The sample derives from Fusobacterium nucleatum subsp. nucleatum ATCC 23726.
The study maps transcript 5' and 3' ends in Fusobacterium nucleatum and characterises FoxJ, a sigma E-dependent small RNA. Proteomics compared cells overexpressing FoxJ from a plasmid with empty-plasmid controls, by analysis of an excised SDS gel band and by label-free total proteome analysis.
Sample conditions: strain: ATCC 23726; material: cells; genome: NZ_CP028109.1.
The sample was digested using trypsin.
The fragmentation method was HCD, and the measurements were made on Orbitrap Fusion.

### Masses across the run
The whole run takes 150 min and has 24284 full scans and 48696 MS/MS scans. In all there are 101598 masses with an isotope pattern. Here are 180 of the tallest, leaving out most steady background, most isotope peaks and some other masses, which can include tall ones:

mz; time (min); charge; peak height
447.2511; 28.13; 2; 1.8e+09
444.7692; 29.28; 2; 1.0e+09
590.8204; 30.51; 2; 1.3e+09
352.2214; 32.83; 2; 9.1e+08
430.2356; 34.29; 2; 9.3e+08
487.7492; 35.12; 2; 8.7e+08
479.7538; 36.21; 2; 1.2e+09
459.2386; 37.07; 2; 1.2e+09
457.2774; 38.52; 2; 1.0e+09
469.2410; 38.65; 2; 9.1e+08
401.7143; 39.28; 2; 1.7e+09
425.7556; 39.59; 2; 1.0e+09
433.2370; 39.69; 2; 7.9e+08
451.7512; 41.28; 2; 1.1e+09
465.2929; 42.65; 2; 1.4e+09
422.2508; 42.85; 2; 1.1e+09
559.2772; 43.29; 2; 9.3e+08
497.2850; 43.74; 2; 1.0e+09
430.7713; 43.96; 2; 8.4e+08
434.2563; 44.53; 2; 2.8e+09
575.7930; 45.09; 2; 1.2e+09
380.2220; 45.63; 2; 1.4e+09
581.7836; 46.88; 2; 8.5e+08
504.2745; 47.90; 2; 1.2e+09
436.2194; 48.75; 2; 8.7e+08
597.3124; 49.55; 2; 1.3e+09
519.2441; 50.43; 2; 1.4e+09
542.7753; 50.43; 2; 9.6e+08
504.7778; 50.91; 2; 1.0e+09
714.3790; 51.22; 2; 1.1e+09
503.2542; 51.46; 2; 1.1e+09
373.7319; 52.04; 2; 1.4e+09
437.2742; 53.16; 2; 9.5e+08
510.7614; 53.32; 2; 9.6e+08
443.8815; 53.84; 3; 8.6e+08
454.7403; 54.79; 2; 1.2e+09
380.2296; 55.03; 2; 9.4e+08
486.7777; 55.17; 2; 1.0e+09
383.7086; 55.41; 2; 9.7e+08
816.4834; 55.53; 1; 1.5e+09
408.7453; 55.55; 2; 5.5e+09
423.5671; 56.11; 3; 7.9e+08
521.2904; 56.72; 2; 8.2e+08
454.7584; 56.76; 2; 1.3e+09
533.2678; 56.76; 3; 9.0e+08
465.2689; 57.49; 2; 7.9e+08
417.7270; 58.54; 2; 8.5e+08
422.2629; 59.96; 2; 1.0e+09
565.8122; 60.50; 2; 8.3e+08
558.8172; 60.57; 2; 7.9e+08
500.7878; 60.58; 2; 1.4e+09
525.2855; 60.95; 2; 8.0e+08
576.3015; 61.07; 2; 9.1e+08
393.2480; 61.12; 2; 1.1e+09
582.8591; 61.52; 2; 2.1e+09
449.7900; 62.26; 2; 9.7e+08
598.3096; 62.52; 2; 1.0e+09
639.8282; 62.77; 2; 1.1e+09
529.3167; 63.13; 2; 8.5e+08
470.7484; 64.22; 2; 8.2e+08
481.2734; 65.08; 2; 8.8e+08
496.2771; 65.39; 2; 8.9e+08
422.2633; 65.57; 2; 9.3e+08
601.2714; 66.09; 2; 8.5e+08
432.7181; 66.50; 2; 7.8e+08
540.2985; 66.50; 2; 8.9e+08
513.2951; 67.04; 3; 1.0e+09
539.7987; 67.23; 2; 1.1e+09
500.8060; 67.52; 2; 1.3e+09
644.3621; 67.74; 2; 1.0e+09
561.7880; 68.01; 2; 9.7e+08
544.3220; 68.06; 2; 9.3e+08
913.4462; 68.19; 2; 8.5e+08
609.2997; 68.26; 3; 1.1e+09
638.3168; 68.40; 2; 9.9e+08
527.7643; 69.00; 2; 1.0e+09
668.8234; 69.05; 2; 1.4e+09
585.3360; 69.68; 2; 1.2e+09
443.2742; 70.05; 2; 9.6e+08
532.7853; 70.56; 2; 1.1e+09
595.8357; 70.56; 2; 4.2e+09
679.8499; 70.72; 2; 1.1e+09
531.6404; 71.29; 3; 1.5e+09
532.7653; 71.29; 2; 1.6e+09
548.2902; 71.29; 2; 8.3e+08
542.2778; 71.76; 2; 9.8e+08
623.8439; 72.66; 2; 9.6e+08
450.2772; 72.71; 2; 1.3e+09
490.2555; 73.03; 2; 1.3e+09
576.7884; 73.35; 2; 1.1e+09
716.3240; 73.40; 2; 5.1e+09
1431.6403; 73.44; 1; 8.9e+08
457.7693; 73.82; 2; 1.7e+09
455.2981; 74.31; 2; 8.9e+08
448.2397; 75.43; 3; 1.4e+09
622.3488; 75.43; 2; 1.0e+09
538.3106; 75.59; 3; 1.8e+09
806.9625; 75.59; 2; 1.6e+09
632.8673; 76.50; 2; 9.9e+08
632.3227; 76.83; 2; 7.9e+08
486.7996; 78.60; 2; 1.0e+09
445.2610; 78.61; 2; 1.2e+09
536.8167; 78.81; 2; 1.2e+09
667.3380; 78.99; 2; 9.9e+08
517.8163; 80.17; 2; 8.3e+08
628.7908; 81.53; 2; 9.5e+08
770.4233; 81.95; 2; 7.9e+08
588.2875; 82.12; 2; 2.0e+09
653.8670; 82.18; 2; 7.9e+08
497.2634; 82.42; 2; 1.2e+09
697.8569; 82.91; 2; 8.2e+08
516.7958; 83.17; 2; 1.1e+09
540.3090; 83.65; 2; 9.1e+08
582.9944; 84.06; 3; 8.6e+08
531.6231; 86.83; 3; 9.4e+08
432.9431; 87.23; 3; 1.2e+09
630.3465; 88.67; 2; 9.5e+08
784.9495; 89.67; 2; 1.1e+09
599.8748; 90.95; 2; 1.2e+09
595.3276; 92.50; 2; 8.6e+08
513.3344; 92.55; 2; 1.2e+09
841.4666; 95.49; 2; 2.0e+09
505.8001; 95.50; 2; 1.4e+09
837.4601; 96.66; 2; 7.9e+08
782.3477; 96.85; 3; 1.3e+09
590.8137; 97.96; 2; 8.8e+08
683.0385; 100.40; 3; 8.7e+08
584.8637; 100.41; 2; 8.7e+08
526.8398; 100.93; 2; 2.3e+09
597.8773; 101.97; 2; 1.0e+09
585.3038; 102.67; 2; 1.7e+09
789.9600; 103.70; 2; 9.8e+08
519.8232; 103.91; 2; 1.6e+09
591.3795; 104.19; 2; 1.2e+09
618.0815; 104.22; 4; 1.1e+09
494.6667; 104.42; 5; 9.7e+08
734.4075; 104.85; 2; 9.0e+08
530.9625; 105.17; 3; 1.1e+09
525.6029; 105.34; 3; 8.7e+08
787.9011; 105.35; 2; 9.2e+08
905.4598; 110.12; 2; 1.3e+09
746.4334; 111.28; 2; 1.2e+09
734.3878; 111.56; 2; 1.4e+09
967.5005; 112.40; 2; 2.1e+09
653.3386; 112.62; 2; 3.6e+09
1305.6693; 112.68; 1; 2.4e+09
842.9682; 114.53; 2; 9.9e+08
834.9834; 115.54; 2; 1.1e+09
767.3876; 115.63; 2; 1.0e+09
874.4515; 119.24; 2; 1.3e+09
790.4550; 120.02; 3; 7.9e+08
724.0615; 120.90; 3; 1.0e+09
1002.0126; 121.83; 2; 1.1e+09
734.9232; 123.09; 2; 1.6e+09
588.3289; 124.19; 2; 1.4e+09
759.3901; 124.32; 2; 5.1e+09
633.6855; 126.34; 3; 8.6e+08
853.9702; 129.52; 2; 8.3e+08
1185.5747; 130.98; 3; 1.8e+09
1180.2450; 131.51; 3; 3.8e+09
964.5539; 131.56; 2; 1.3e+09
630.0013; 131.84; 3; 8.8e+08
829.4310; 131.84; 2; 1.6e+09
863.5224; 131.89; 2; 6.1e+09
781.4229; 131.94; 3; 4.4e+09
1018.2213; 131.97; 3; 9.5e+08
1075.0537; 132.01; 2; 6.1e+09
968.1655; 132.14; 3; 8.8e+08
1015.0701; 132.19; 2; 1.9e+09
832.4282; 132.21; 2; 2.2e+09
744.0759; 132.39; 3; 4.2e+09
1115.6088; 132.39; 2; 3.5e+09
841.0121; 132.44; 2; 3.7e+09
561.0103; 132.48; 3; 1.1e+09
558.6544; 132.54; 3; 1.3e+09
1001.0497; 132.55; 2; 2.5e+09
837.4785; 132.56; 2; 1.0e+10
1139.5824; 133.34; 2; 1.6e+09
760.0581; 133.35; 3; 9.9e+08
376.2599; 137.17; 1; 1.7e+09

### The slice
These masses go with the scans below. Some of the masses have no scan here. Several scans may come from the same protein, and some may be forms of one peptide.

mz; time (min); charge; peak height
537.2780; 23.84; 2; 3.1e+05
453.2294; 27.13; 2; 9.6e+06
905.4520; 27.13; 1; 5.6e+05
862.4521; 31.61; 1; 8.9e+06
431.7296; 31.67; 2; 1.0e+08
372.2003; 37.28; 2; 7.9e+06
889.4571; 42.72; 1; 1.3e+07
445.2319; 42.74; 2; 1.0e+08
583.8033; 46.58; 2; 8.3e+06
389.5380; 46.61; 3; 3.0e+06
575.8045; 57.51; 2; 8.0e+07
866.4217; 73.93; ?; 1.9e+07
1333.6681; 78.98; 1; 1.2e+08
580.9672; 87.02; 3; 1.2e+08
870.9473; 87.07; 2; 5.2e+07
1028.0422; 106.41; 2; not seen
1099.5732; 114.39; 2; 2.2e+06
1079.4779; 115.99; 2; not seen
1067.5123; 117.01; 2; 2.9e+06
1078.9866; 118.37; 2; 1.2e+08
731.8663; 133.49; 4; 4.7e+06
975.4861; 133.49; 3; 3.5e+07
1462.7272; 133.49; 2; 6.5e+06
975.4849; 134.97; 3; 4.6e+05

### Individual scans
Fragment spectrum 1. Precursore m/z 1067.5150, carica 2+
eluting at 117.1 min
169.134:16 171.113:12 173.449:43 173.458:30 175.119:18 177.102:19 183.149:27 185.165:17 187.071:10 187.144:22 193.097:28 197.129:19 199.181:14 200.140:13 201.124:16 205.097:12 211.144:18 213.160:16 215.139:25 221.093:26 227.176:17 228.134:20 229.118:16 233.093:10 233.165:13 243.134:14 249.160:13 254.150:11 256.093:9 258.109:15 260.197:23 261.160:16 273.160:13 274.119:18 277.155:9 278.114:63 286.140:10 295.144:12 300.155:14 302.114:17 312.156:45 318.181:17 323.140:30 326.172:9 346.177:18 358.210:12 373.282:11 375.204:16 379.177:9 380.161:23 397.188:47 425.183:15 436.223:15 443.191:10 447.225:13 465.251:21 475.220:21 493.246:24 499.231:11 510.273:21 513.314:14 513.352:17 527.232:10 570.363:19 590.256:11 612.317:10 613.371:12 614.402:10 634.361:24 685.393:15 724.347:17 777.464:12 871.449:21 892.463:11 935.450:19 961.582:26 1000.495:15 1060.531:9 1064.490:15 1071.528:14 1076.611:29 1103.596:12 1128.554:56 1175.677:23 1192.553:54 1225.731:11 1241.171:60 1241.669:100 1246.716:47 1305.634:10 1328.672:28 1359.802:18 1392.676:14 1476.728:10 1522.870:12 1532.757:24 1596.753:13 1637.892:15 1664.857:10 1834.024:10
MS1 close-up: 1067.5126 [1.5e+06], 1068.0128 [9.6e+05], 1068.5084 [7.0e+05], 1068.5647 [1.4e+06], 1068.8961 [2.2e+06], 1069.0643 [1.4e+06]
Fragment ions: y2 +LK = 260.197, y3 +I = 373.282, y5 +NM(+15.99) = 634.361, y8 +GED = 935.450, y9 +E = 1064.490, y11 +GA = 1192.553, y12 +I = 1305.634, y13 +S = 1392.676, y15 +GF = 1596.753, b2 +GY = 221.093, b3 +G = 278.114, b4 +F = 425.183, y5-CH4SO = 570.363, y6-CH4SO = 685.393, y8-CH4SO = 871.449, y9-CH4SO = 1000.495, y10-CH4SO = 1071.528, y11-CH4SO = 1128.554, y13-CH4SO = 1328.672, y15-CH4SO = 1532.757, b7-H2O = 724.347, a2 = 193.097, a4 = 397.188
Best match: GYGFLGFSIGAEGEDNM(+15.99)ILK
Match confidence: confident, 99%
Source protein: Beta-ketoacyl-[acyl-carrier-protein] synthase III (fabH, Q8RGX7)

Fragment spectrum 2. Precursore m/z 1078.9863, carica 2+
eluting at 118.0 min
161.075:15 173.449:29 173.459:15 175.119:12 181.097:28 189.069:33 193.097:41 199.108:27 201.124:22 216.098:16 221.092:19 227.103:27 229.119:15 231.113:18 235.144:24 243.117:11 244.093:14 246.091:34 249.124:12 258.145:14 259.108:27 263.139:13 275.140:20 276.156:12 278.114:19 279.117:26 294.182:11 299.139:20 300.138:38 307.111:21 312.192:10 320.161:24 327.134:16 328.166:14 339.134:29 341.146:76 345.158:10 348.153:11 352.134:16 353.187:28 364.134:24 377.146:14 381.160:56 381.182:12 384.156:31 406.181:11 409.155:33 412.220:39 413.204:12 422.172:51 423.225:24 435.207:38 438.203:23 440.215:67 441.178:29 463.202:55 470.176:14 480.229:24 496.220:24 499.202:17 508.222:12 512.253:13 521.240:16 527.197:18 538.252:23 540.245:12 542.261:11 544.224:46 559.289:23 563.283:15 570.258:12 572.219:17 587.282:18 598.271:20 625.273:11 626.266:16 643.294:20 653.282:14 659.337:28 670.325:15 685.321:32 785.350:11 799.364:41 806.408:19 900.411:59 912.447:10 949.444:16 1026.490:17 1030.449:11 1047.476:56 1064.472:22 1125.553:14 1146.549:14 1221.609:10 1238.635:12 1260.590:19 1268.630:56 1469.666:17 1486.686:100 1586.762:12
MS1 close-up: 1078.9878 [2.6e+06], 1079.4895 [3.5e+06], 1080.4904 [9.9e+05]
Fragment ions: y2 +EK = 276.156, y3 +F = 423.225, y4 +D = 538.252, y5 +F = 685.321, y6 +N = 799.364, y7 +T = 900.411, y8 +F = 1047.476, y9 +V = 1146.549, y10 +N = 1260.590, y12 +PE = 1486.686, b2 +GM = 189.069, b3 +G = 246.091, b4 +Y = 409.155, b5 +Y = 572.219, y2-H2O = 258.145, y8-NH3 = 1030.449, y12-NH3 = 1469.666, b6-H2O = 653.282, a2 = 161.075, a4 = 381.160, a5 = 544.224, int. PEN = 341.146, int. MGY = 352.134, int. NFD = 377.146, int. GYY = 384.156, int. VPEN = 440.215, int. PENVF = 587.282
Best match: GMGYYVPENVFTNFDFEK
Match confidence: confident, 99%
Source protein: Beta-ketoacyl-[acyl-carrier-protein] synthase III (fabH, Q8RGX7)

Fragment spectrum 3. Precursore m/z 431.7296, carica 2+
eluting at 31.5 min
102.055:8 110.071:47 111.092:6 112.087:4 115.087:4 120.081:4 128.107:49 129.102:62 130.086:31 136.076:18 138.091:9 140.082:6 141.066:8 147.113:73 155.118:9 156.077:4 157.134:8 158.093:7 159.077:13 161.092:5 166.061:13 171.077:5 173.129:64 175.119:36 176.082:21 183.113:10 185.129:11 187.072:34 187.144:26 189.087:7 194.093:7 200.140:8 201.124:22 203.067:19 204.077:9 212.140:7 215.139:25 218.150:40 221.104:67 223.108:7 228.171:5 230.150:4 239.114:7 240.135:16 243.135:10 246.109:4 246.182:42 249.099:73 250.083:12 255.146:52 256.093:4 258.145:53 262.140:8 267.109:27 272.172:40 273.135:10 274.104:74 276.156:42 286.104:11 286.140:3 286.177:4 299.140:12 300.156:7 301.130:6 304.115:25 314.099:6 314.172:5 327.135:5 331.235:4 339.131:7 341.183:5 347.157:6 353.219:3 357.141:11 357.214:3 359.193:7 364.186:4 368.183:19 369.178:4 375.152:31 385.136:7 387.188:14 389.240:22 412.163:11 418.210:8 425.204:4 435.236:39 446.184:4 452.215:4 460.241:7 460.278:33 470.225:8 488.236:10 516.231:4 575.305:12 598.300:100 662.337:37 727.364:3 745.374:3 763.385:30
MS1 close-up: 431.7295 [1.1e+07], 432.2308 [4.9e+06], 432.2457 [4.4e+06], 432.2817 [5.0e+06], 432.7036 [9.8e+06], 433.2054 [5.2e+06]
Fragment ions: y1 +K = 147.113, y2 +E = 276.156, y3 +L = 389.240, y4 +A = 460.278, y5 +D = 575.305, y6 +S = 662.337, y7 +T = 763.385, b2 +VT = 201.124, y1-H2O = 129.102, y1-NH3 = 130.086, y2-H2O = 258.145, y7-H2O = 745.374, b2-H2O = 183.113, a2 = 173.129, int. SDA-H2O = 256.093, int. SDA = 274.104, int. TSD-H2O = 286.104, int. DAL = 300.156, int. TSD = 304.115, int. ALE = 314.172, int. TSDA = 375.152, int. SDAL = 387.188, Imm-E = 102.055
Best match: VTSDALEK
Match confidence: confident, 99%
Source protein: Beta-ketoacyl-[acyl-carrier-protein] synthase III (fabH, Q8RGX7)

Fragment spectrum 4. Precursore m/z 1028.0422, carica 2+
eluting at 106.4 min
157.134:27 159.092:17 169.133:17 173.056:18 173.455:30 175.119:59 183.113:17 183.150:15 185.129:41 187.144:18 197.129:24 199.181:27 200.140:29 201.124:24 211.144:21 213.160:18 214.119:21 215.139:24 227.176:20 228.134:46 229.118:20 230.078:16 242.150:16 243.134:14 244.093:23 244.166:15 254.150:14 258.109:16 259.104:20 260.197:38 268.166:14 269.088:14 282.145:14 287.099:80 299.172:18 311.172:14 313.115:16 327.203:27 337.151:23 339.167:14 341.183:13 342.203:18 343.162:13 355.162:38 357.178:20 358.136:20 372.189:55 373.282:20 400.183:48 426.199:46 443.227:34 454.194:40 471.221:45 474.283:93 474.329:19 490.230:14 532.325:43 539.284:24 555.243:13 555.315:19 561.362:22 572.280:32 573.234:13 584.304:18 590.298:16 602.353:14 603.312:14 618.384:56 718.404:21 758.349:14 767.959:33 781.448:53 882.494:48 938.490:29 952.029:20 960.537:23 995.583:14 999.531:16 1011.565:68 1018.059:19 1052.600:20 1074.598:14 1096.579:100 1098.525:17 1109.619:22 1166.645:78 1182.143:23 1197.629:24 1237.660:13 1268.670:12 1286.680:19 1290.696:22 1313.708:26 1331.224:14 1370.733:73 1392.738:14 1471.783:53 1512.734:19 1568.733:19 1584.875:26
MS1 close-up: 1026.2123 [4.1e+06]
Fragment ions: y2 +IK = 260.197, y3 +I = 373.282, y4 +T = 474.329, y5 +S = 561.362, y6 +G = 618.384, y7 +Y = 781.448, y8 +T = 882.494, y9 +L = 995.583, y10 +G = 1052.600, y11 +G = 1109.619, y11 2+ = 555.315, y12 +G = 1166.645, y13 +F = 1313.708, y14 +G = 1370.733, y15 +T = 1471.783, y16 +L = 1584.875, y20 2+ = 999.531, b2 +GD = 173.056, b3 +N = 287.099, b4 +I = 400.183, b5 +A = 471.221, b6 +L = 584.304, b3-H2O = 269.088, b5-NH3 = 454.194, a3 = 259.104, a4 = 372.189, a5 = 443.227, int. GGL = 228.134, int. NIA = 299.172, int. DNI = 343.162
Best match: GDNIALTGFGGGLTYGSTIIK
Match confidence: confident, 99%
Source protein: Beta-ketoacyl-[acyl-carrier-protein] synthase III (fabH, Q8RGX7)

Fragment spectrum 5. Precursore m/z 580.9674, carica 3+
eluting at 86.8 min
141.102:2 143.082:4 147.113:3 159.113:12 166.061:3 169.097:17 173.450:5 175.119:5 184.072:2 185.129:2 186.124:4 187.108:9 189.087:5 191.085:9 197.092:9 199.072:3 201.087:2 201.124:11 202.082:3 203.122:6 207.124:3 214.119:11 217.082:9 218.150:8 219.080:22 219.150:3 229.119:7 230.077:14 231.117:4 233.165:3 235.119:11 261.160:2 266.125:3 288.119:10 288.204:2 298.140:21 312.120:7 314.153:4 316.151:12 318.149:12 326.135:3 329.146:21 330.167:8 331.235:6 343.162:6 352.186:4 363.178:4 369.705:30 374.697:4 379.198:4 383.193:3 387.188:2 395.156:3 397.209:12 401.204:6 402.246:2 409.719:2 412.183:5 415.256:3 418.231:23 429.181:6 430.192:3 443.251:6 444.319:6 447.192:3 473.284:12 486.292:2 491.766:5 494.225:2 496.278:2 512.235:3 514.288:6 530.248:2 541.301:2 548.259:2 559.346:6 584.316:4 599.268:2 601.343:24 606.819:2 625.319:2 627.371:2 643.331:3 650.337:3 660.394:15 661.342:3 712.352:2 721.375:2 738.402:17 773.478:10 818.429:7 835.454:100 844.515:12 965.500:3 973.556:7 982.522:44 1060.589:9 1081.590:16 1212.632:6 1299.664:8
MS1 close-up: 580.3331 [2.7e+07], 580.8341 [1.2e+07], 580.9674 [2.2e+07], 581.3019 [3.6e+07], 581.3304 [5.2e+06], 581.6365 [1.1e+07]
Fragment ions: y1 +R = 175.119, y2 +L = 288.204, y3 +N = 402.246, y4 +A = 473.284, y5 +Q = 601.343, y6 +H = 738.402, y6 2+ = 369.705, y7 +P = 835.454, y7 2+ = 418.231, y8 +F = 982.522, y8 2+ = 491.766, y9 +V = 1081.590, y9 2+ = 541.301, y10 +M = 1212.632, y10 2+ = 606.819, y11 +S = 1299.664, y11 2+ = 650.337, b2 +VN = 214.119, b3 +D = 329.146, y5-NH3 = 584.316, y6-NH3 = 721.375, y7-NH3 = 818.429, y7-NH3 2+ = 409.719, y8-NH3 = 965.500, b2-NH3 = 197.092, b3-NH3 = 312.120, b5-NH3 = 512.235, a2 = 186.124, int. SM-CO = 191.085, int. LS = 201.124, int. ND-CO = 202.082, int. MV-CO = 203.122, int. PH-CO = 207.124, int. SM = 219.080, int. DL = 229.119, int. ND = 230.077, int. MV = 231.117, int. PH = 235.119, int. HQ = 266.125, int. DLS-H2O = 298.140, int. DLS = 316.151, int. SMV = 318.149, int. NDL = 343.162, int. PHQ = 363.178, int. NDLS = 430.192, int. DLSM = 447.192, int. PHQAN = 548.259, int. PHQANL = 661.342
Best match: VNDLSMVFPHQANLR
Match confidence: confident, 99%
Source protein: Beta-ketoacyl-[acyl-carrier-protein] synthase III (fabH, Q8RGX7)

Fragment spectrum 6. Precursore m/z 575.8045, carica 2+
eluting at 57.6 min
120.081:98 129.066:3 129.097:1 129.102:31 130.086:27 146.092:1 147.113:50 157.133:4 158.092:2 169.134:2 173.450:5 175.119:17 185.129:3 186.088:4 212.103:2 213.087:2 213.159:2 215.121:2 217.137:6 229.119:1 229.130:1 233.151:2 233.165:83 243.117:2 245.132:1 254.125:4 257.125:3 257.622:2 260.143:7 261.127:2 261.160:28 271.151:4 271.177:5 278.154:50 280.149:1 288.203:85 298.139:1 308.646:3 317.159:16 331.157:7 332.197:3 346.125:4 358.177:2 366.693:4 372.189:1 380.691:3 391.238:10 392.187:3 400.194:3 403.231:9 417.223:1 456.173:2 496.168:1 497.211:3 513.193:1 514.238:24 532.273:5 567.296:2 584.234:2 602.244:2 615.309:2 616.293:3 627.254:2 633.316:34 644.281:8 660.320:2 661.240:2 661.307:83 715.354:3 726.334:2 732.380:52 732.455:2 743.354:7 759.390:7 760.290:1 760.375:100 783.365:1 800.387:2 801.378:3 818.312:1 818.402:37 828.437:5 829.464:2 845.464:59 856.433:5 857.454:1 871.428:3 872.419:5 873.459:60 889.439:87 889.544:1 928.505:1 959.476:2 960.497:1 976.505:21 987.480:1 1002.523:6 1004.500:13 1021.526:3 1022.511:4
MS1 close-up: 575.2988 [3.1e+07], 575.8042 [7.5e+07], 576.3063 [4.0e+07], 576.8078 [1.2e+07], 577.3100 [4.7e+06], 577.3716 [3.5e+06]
Fragment ions: y1 +K = 147.113, y2 +M = 278.154, y3 +I = 391.238, b2 +NR = 271.151, b3 +E = 400.194, b4 +N = 514.238, b4 2+ = 257.622, b5 +F = 661.307, b5 2+ = 331.157, b6 +V = 760.375, b6 2+ = 380.691, b7 +I = 873.459, b8 +M = 1004.500, y1-H2O = 129.102, y1-NH3 = 130.086, y2-H2O = 260.143, y2-NH3 = 261.127, b2-NH3 = 254.125, b4-NH3 = 497.211, b5-NH3 = 644.281, b6-NH3 = 743.354, b7-NH3 = 856.433, b8-NH3 = 987.480, a6 = 732.380, a7 = 845.464, a8 = 976.505, precursor-NH3 2+ = 567.296, int. VI = 213.159, int. IM-CO = 217.137, int. IM = 245.132, Imm-F = 120.081
Best match: NRENFVIMK
Match confidence: confident, 99%
Source protein: Beta-ketoacyl-[acyl-carrier-protein] synthase III (fabH, Q8RGX7)
Probably mixed in: FLAGQTEDIR [z=2] - y1 = 175.119, b2 = 261.160, y2 = 288.203, b3 = 332.197, y3 = 403.231, y4 = 532.273, y5 = 633.316, y7 = 818.402, y8 = 889.439, y9 = 1002.523

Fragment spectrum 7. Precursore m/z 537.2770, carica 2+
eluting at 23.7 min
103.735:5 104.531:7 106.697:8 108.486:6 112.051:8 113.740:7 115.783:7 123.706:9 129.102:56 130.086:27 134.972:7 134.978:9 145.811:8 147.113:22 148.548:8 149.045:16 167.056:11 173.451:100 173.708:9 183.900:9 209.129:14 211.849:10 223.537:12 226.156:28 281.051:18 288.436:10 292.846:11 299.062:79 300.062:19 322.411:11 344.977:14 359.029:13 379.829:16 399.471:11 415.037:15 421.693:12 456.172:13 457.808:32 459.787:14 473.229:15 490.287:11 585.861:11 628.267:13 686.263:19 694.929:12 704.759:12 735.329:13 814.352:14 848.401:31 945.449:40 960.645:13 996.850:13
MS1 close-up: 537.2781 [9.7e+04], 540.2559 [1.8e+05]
Fragment ions: y1 +K = 147.113, y4 +ETI = 490.287, y7 +NDE = 848.401, y8 +P = 945.449, y8 2+ = 473.229, b2 +KP = 226.156, b7 = 814.352, y1-H2O = 129.102, y1-NH3 = 130.086, b2-NH3 = 209.129, int. PNDE = 456.172, int. PNDEET = 686.263
Best match: KPNDEETIK
Match confidence: probable, 85%
Runners-up: none of these (unlikely, 15%)
Source protein: Beta-ketoacyl-[acyl-carrier-protein] synthase III (fabH, Q8RGX7) (or a close relative)

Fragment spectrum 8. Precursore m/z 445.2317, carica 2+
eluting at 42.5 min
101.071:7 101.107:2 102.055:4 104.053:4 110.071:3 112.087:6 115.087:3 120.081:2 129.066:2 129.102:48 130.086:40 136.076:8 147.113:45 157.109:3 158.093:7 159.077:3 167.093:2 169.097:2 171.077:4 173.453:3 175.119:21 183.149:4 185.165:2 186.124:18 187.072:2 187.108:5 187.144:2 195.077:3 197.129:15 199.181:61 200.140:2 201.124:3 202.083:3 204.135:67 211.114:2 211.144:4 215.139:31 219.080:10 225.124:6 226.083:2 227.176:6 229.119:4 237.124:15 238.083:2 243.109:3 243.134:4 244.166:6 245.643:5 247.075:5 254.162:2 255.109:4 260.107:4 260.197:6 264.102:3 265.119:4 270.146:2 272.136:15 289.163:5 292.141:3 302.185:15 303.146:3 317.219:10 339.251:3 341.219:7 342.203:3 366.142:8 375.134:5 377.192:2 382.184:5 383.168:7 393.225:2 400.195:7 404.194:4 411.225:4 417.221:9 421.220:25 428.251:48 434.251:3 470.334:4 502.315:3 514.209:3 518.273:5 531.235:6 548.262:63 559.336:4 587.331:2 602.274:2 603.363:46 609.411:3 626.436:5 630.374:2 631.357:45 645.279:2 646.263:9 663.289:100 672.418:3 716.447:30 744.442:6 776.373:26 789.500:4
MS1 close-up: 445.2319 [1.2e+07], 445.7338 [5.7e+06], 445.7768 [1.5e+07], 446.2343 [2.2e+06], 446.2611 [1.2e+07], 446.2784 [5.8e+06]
Fragment ions: y1 +R = 175.119, y2 +N = 289.163, y3 +Q = 417.221, y4 +M = 548.262, y5 +D = 663.289, y6 +I = 776.373, b2 +II = 227.176, b3 +D = 342.203, y1-H2O = 157.109, y1-NH3 = 158.093, y2-NH3 = 272.136, y3-NH3 = 400.195, y4-NH3 = 531.235, y5-H2O = 645.279, y5-NH3 = 646.263, a2 = 199.181, int. DMQ = 375.134, Imm-Q = 101.071, Imm-M = 104.053, Imm-R-NH3 = 112.087
Best match: IIDMQNR
Match confidence: confident, 99%
Source protein: a variant or close relative of Beta-ketoacyl-[acyl-carrier-protein] synthase III (fabH, Q8RGX7)
Probably mixed in: TYRPLIK [z=2] - y1 = 147.113, y2 = 260.197, b2 = 265.119, b3 = 421.220, y4 = 470.334, b4 = 518.273, y5 = 626.436, b5 = 631.357, b6 = 744.442, y6 = 789.500

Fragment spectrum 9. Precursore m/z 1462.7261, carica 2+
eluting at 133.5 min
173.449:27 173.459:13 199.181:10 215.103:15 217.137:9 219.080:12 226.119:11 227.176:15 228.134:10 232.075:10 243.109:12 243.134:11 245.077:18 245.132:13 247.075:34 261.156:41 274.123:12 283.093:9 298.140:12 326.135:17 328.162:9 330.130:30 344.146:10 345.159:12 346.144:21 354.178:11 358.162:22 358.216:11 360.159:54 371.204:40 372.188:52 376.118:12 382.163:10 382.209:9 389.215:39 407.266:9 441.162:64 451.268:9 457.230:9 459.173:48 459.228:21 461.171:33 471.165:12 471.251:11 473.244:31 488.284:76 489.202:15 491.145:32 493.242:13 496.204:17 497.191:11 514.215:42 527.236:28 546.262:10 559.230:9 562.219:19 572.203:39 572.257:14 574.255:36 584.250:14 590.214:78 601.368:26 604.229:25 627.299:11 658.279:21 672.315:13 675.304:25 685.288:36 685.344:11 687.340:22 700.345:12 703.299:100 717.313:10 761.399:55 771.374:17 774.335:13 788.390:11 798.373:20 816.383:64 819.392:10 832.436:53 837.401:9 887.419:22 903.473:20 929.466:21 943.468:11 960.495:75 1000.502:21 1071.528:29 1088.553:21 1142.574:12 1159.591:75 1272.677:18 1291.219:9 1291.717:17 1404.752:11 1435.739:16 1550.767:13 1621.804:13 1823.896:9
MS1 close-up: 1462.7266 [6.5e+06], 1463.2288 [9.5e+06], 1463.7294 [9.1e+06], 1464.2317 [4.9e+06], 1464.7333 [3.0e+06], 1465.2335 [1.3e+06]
Fragment ions: y2 +NK = 261.156, y3 +Q = 389.215, y4 +V = 488.284, y5 +I = 601.368, y6 +C(+57.02) = 761.399, y7 +A = 832.436, y8 +A = 903.473, y9 +G = 960.495, y10 +Q = 1088.553, y11 +A = 1159.591, y12 +I = 1272.677, y13 +Y = 1435.739, y14 +D = 1550.767, y15 +A = 1621.804, y17 +TT = 1823.896, b2 +ED = 245.077, b3 +V = 344.146, b4 +D = 459.173, b5 +M = 590.214, b6 +I = 703.299, b7 +I = 816.383, b8 +L = 929.466, b9 +A = 1000.502, y3-H2O = 371.204, y3-NH3 = 372.188, y9-NH3 = 943.468, y10-NH3 = 1071.528, y11-NH3 = 1142.574, b3-H2O = 326.135, b4-H2O = 441.162, b5-H2O = 572.203, b6-H2O = 685.288, b7-H2O = 798.373, a5 = 562.219, a6 = 675.304, a7 = 788.390, int. II-CO = 199.181, int. DV = 215.103, int. MI-CO = 217.137, int. DM-CO = 219.080, int. II = 227.176, int. VQ = 228.134, int. AC(+57.02) = 232.075, int. QN = 243.109, int. MI = 245.132, int. DM = 247.075, int. C(+57.02)I = 274.123, int. AQGA = 328.162, int. DVD = 330.130, int. AC(+57.02)I = 345.159, int. VDM = 346.144, int. MII = 358.216, int. DMI = 360.159, int. VDMI = 459.228, int. DVDM = 461.171, int. DMII = 473.244
Best match: EDVDMIILATTTADYIAQGAAC(+57.02)IVQNK
Match confidence: confident, 99%
Source protein: Beta-ketoacyl-[acyl-carrier-protein] synthase III (fabH, Q8RGX7)

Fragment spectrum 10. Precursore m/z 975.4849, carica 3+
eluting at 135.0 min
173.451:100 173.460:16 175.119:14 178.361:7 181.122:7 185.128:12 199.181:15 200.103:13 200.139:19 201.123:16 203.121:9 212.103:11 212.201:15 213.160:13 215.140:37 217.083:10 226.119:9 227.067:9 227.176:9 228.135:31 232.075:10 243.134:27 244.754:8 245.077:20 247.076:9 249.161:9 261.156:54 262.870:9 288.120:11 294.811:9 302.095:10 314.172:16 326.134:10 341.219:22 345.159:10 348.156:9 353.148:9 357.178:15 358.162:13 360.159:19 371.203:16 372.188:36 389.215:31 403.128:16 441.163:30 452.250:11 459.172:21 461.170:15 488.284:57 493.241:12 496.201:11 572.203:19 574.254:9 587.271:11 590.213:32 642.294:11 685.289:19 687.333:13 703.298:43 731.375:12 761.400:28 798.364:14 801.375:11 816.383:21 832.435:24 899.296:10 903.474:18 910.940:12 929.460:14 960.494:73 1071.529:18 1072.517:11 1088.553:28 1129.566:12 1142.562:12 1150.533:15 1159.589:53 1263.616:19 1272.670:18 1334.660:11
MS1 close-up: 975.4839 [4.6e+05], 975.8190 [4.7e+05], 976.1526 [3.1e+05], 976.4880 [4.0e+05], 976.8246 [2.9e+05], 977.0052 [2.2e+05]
Same neutral mass as scan 9, in a different charge state. Shared peaks include scan 9's y4, y6, y7, y8, y9, y10, y11 and y12.
Fragment ions: y2 +NK = 261.156, y3 +Q = 389.215, y4 +V = 488.284, y6 +C(+57.02)I = 761.400, y7 +A = 832.435, y8 +A = 903.474, y9 +G = 960.494, y10 +Q = 1088.553, y11 +A = 1159.589, y12 +I = 1272.670, b2 +ED = 245.077, b4 +VD = 459.172, b5 +M = 590.213, b6 +I = 703.298, b7 +I = 816.383, b8 +L = 929.460, y3-H2O = 371.203, y3-NH3 = 372.188, y10-NH3 = 1071.529, y11-NH3 = 1142.562, b2-H2O = 227.067, b3-H2O = 326.134, b4-H2O = 441.163, b5-H2O = 572.203, b6-H2O = 685.289, b7-H2O = 798.364, a2 = 217.083, int. LA = 185.128, int. II-CO = 199.181, int. AQ = 200.103, int. VQ-CO = 200.139, int. IV = 213.160, int. II = 227.176, int. VQ = 228.135, int. AC(+57.02) = 232.075, int. DM = 247.076, int. TAD = 288.120, int. IVQ = 341.219, int. AC(+57.02)I = 345.159, int. DMI = 360.159, int. DVDM = 461.170
Best match: EDVDMIILATTTADYIAQGAAC(+57.02)IVQNK
Match confidence: confident, 99%
Source protein: Beta-ketoacyl-[acyl-carrier-protein] synthase III (fabH, Q8RGX7)

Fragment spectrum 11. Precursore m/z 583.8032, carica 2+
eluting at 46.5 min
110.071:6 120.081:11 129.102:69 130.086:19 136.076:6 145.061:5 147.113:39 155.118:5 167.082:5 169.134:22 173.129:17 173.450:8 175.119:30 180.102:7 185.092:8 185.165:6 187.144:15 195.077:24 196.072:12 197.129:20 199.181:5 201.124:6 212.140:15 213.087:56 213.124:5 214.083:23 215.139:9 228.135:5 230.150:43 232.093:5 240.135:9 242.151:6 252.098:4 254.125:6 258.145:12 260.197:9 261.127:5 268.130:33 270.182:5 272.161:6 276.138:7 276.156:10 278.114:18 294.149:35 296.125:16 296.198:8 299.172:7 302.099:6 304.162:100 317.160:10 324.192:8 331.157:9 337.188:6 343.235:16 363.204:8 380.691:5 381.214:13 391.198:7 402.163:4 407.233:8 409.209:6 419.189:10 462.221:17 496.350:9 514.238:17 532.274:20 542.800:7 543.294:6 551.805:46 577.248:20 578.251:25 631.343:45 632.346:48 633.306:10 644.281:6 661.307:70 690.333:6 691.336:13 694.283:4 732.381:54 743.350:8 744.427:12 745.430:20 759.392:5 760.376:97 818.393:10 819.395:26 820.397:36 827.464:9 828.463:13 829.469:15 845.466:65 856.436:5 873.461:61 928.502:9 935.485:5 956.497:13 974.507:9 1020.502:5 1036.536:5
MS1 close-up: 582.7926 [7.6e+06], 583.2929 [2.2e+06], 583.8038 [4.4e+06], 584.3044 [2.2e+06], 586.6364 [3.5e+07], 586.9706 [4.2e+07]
Against scan 6, the neutral mass is about 16.00 Da heavier. Shared peaks include scan 6's b4, b5, b5 2+, b6, b6 2+, b7 and y1. Moved by the same mass: that scan's b8 to 1020.502, y2 to 294.149, y3 to 407.233.
Fragment ions: y1 +K = 147.113, y2 +M(+15.99) = 294.149, y3 +I = 407.233, b4 = 514.238, b5 +F = 661.307, b5 2+ = 331.157, b6 +V = 760.376, b6 2+ = 380.691, b7 +I = 873.461, b8 +M(+15.99) = 1020.502, y1-H2O = 129.102, y1-NH3 = 130.086, y2-CH4SO = 230.150, y2-H2O = 276.138, y3-CH4SO = 343.235, b2-NH3 = 254.125, b5-NH3 = 644.281, b6-NH3 = 743.350, b7-NH3 = 856.436, b8-CH4SO = 956.497, a6 = 732.381, a7 = 845.466, precursor-CH4SO 2+ = 551.805, Imm-F = 120.081
Best match: NRENFVIM(+15.99)K
Match confidence: confident, 99%
Source protein: Beta-ketoacyl-[acyl-carrier-protein] synthase III (fabH, Q8RGX7)

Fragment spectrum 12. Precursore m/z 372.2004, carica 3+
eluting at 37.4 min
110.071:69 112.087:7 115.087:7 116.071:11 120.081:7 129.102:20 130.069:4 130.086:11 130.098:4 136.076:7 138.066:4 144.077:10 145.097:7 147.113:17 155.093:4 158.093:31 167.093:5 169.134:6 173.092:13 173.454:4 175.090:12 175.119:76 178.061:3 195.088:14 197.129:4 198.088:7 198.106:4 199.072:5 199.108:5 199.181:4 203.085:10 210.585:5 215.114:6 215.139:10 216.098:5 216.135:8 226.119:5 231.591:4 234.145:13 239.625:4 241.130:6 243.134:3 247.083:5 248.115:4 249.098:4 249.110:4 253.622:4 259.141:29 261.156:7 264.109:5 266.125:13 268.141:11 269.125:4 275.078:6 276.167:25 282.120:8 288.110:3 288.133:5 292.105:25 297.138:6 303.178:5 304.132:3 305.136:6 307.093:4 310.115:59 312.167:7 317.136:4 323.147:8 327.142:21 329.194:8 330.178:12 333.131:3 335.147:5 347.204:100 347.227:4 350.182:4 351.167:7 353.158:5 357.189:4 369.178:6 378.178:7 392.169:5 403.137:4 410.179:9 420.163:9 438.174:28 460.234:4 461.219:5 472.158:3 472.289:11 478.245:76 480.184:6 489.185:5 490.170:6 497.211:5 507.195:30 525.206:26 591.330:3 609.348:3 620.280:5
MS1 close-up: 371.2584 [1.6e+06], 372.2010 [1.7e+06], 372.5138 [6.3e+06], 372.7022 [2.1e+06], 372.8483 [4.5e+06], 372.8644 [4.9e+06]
Fragment ions: -
Best match: no reliable match
Some peaks fit a peptide that may have been co-isolated: DGHQSLMATR [z=3] - y1 = 175.119, y2 = 276.167, b3 = 310.115, y3 = 347.204, b4 = 438.174, y4 = 478.245, b5 = 525.206, y5 = 591.330

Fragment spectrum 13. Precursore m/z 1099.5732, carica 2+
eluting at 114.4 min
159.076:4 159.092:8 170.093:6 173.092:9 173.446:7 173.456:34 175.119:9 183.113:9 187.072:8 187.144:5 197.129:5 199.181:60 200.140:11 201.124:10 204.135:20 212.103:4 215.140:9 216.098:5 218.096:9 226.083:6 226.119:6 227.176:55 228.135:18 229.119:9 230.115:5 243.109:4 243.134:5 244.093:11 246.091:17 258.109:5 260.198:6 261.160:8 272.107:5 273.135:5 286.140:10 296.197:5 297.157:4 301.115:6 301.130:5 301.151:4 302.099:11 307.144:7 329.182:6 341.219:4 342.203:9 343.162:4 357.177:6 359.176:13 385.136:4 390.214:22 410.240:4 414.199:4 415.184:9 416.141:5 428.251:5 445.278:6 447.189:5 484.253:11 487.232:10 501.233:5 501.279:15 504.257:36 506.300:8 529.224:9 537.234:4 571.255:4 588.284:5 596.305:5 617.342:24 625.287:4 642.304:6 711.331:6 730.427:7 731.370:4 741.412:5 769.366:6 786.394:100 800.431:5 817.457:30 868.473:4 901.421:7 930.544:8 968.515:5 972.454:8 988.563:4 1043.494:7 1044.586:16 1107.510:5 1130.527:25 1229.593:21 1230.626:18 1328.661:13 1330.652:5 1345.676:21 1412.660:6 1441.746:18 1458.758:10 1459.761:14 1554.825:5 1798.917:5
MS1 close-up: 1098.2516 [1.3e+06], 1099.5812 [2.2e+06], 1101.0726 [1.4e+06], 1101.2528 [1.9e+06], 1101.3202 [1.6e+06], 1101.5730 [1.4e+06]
Fragment ions: -
Best match: no reliable match

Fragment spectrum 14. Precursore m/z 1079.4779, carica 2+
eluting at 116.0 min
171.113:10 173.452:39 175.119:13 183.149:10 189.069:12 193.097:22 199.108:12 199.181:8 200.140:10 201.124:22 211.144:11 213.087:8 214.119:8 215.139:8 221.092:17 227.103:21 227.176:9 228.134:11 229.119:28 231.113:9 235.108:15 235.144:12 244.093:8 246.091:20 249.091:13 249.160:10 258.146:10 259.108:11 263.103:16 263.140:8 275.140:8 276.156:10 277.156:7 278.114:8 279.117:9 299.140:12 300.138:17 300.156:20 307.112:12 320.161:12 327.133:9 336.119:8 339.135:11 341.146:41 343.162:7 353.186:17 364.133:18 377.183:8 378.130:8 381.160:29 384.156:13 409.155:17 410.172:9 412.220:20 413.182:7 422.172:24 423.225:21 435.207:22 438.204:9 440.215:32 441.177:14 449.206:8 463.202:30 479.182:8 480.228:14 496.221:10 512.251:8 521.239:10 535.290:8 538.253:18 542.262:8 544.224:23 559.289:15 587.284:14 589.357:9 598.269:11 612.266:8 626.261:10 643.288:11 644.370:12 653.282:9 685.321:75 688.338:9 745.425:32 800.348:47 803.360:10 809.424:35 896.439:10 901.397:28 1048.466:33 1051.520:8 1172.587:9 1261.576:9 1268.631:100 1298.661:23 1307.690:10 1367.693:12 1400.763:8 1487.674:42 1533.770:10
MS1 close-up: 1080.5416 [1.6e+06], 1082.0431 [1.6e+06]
Against scan 2, the neutral mass is about 0.98 Da heavier. Recurring here: that scan's b2, b3, b4, y2, y3, y4 and y5. Shifted by that mass: scan 2's y6 to 800.348, y7 to 901.397, y8 to 1048.466, y10 to 1261.576, y12 to 1487.674.
Fragment ions: y2 +EK = 276.156, y3 +F = 423.225, y4 +D = 538.253, y5 +F = 685.321, y6 +N(+0.98) = 800.348, y7 +T = 901.397, y8 +F = 1048.466, y10 +NV = 1261.576, y12 +PE = 1487.674, b2 +GM = 189.069, b3 +G = 246.091, b4 +Y = 409.155, y2-H2O = 258.146, b6-H2O = 653.282, a4 = 381.160, int. PEN = 341.146, int. ENV = 343.162, int. N(+0.98)FD = 378.130, int. GYY = 384.156, int. FDF = 410.172, int. VPEN = 440.215, int. TN(+0.98)FD = 479.182, int. PENVF = 587.284
Best match: GMGYYVPENVFTN(+0.98)FDFEK
Match confidence: confident, 99%
Source protein: Beta-ketoacyl-[acyl-carrier-protein] synthase III (fabH, Q8RGX7)

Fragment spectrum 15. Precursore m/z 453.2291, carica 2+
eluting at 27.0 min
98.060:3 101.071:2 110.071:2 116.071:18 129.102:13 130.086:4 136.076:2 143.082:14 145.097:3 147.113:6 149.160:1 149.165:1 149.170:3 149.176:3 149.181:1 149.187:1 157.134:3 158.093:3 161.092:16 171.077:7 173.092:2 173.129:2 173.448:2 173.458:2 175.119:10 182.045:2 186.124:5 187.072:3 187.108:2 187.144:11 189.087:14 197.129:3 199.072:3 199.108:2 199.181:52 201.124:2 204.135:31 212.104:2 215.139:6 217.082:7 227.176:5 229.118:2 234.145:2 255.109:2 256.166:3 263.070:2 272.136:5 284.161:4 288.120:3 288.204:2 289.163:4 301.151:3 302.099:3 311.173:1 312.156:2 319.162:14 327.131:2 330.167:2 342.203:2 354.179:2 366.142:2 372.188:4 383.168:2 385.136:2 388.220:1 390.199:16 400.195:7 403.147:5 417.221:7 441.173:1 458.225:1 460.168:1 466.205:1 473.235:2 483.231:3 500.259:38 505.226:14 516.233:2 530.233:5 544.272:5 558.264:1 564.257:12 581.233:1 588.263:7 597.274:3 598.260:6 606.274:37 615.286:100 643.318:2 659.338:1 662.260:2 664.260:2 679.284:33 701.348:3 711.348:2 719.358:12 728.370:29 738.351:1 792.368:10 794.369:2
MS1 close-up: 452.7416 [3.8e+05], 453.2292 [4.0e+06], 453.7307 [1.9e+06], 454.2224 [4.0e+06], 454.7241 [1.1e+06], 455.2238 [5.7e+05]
Compared with scan 8, this peptide measures about 15.99 Da heavier. Shared peaks include that scan's b2, b3, y1, y2 and y3. Moved by the same mass: scan 8's y4 to 564.257, y5 to 679.284, y6 to 792.368.
Fragment ions: y1 +R = 175.119, y2 +N = 289.163, y3 +Q = 417.221, y4 +M(+15.99) = 564.257, y5 +D = 679.284, y6 +I = 792.368, b2 +II = 227.176, b3 +D = 342.203, y1-NH3 = 158.093, y2-NH3 = 272.136, y3-NH3 = 400.195, y4-CH4SO = 500.259, y5-CH4SO = 615.286, y5-NH3 = 662.260, y6-CH4SO = 728.370, a2 = 199.181, Imm-Q = 101.071
Best match: IIDM(+15.99)QNR
Match confidence: confident, 99%
Source protein: a variant or close relative of Beta-ketoacyl-[acyl-carrier-protein] synthase III (fabH, Q8RGX7)
Probably mixed in: STITDADGK [z=2] - y1 = 147.113, b2 = 189.087, y2 = 204.135, y3 = 319.162, y4 = 390.199, y5 = 505.226, y6 = 606.274, y7 = 719.358

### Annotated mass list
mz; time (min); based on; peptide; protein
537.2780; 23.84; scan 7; KPNDEETIK; fabH (or a close relative)
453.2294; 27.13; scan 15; IIDM(+15.99)QNR; a variant or close relative of fabH
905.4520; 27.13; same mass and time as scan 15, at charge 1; IIDM(+15.99)QNR; a variant or close relative of fabH
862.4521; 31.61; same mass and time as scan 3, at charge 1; VTSDALEK; fabH
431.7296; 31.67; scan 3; VTSDALEK; fabH
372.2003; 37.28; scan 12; unassigned; -
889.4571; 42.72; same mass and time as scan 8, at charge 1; IIDMQNR; a variant or close relative of fabH
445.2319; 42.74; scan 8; IIDMQNR; a variant or close relative of fabH
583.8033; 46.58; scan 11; NRENFVIM(+15.99)K; fabH
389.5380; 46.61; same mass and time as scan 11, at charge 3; NRENFVIM(+15.99)K; fabH
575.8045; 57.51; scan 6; NRENFVIMK; fabH
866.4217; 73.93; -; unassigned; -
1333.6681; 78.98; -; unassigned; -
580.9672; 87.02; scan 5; VNDLSMVFPHQANLR; fabH
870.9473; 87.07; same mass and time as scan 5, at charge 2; VNDLSMVFPHQANLR; fabH
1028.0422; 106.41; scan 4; GDNIALTGFGGGLTYGSTIIK; fabH
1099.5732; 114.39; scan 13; unassigned; -
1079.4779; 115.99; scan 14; GMGYYVPENVFTN(+0.98)FDFEK; fabH
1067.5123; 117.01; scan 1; GYGFLGFSIGAEGEDNM(+15.99)ILK; fabH
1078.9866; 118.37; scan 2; GMGYYVPENVFTNFDFEK; fabH
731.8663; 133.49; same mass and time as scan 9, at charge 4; EDVDMIILATTTADYIAQGAAC(+57.02)IVQNK; fabH
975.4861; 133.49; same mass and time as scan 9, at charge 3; EDVDMIILATTTADYIAQGAAC(+57.02)IVQNK; fabH
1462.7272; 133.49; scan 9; EDVDMIILATTTADYIAQGAAC(+57.02)IVQNK; fabH
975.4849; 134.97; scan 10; EDVDMIILATTTADYIAQGAAC(+57.02)IVQNK; fabH

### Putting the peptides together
- Scans 1, 2, 3, 4, 5, 6, 7, 8, 9, 10, 11, 14 and 15: 9 peptides of Beta-ketoacyl-[acyl-carrier-protein] synthase III (fabH, Q8RGX7) or of its close relatives.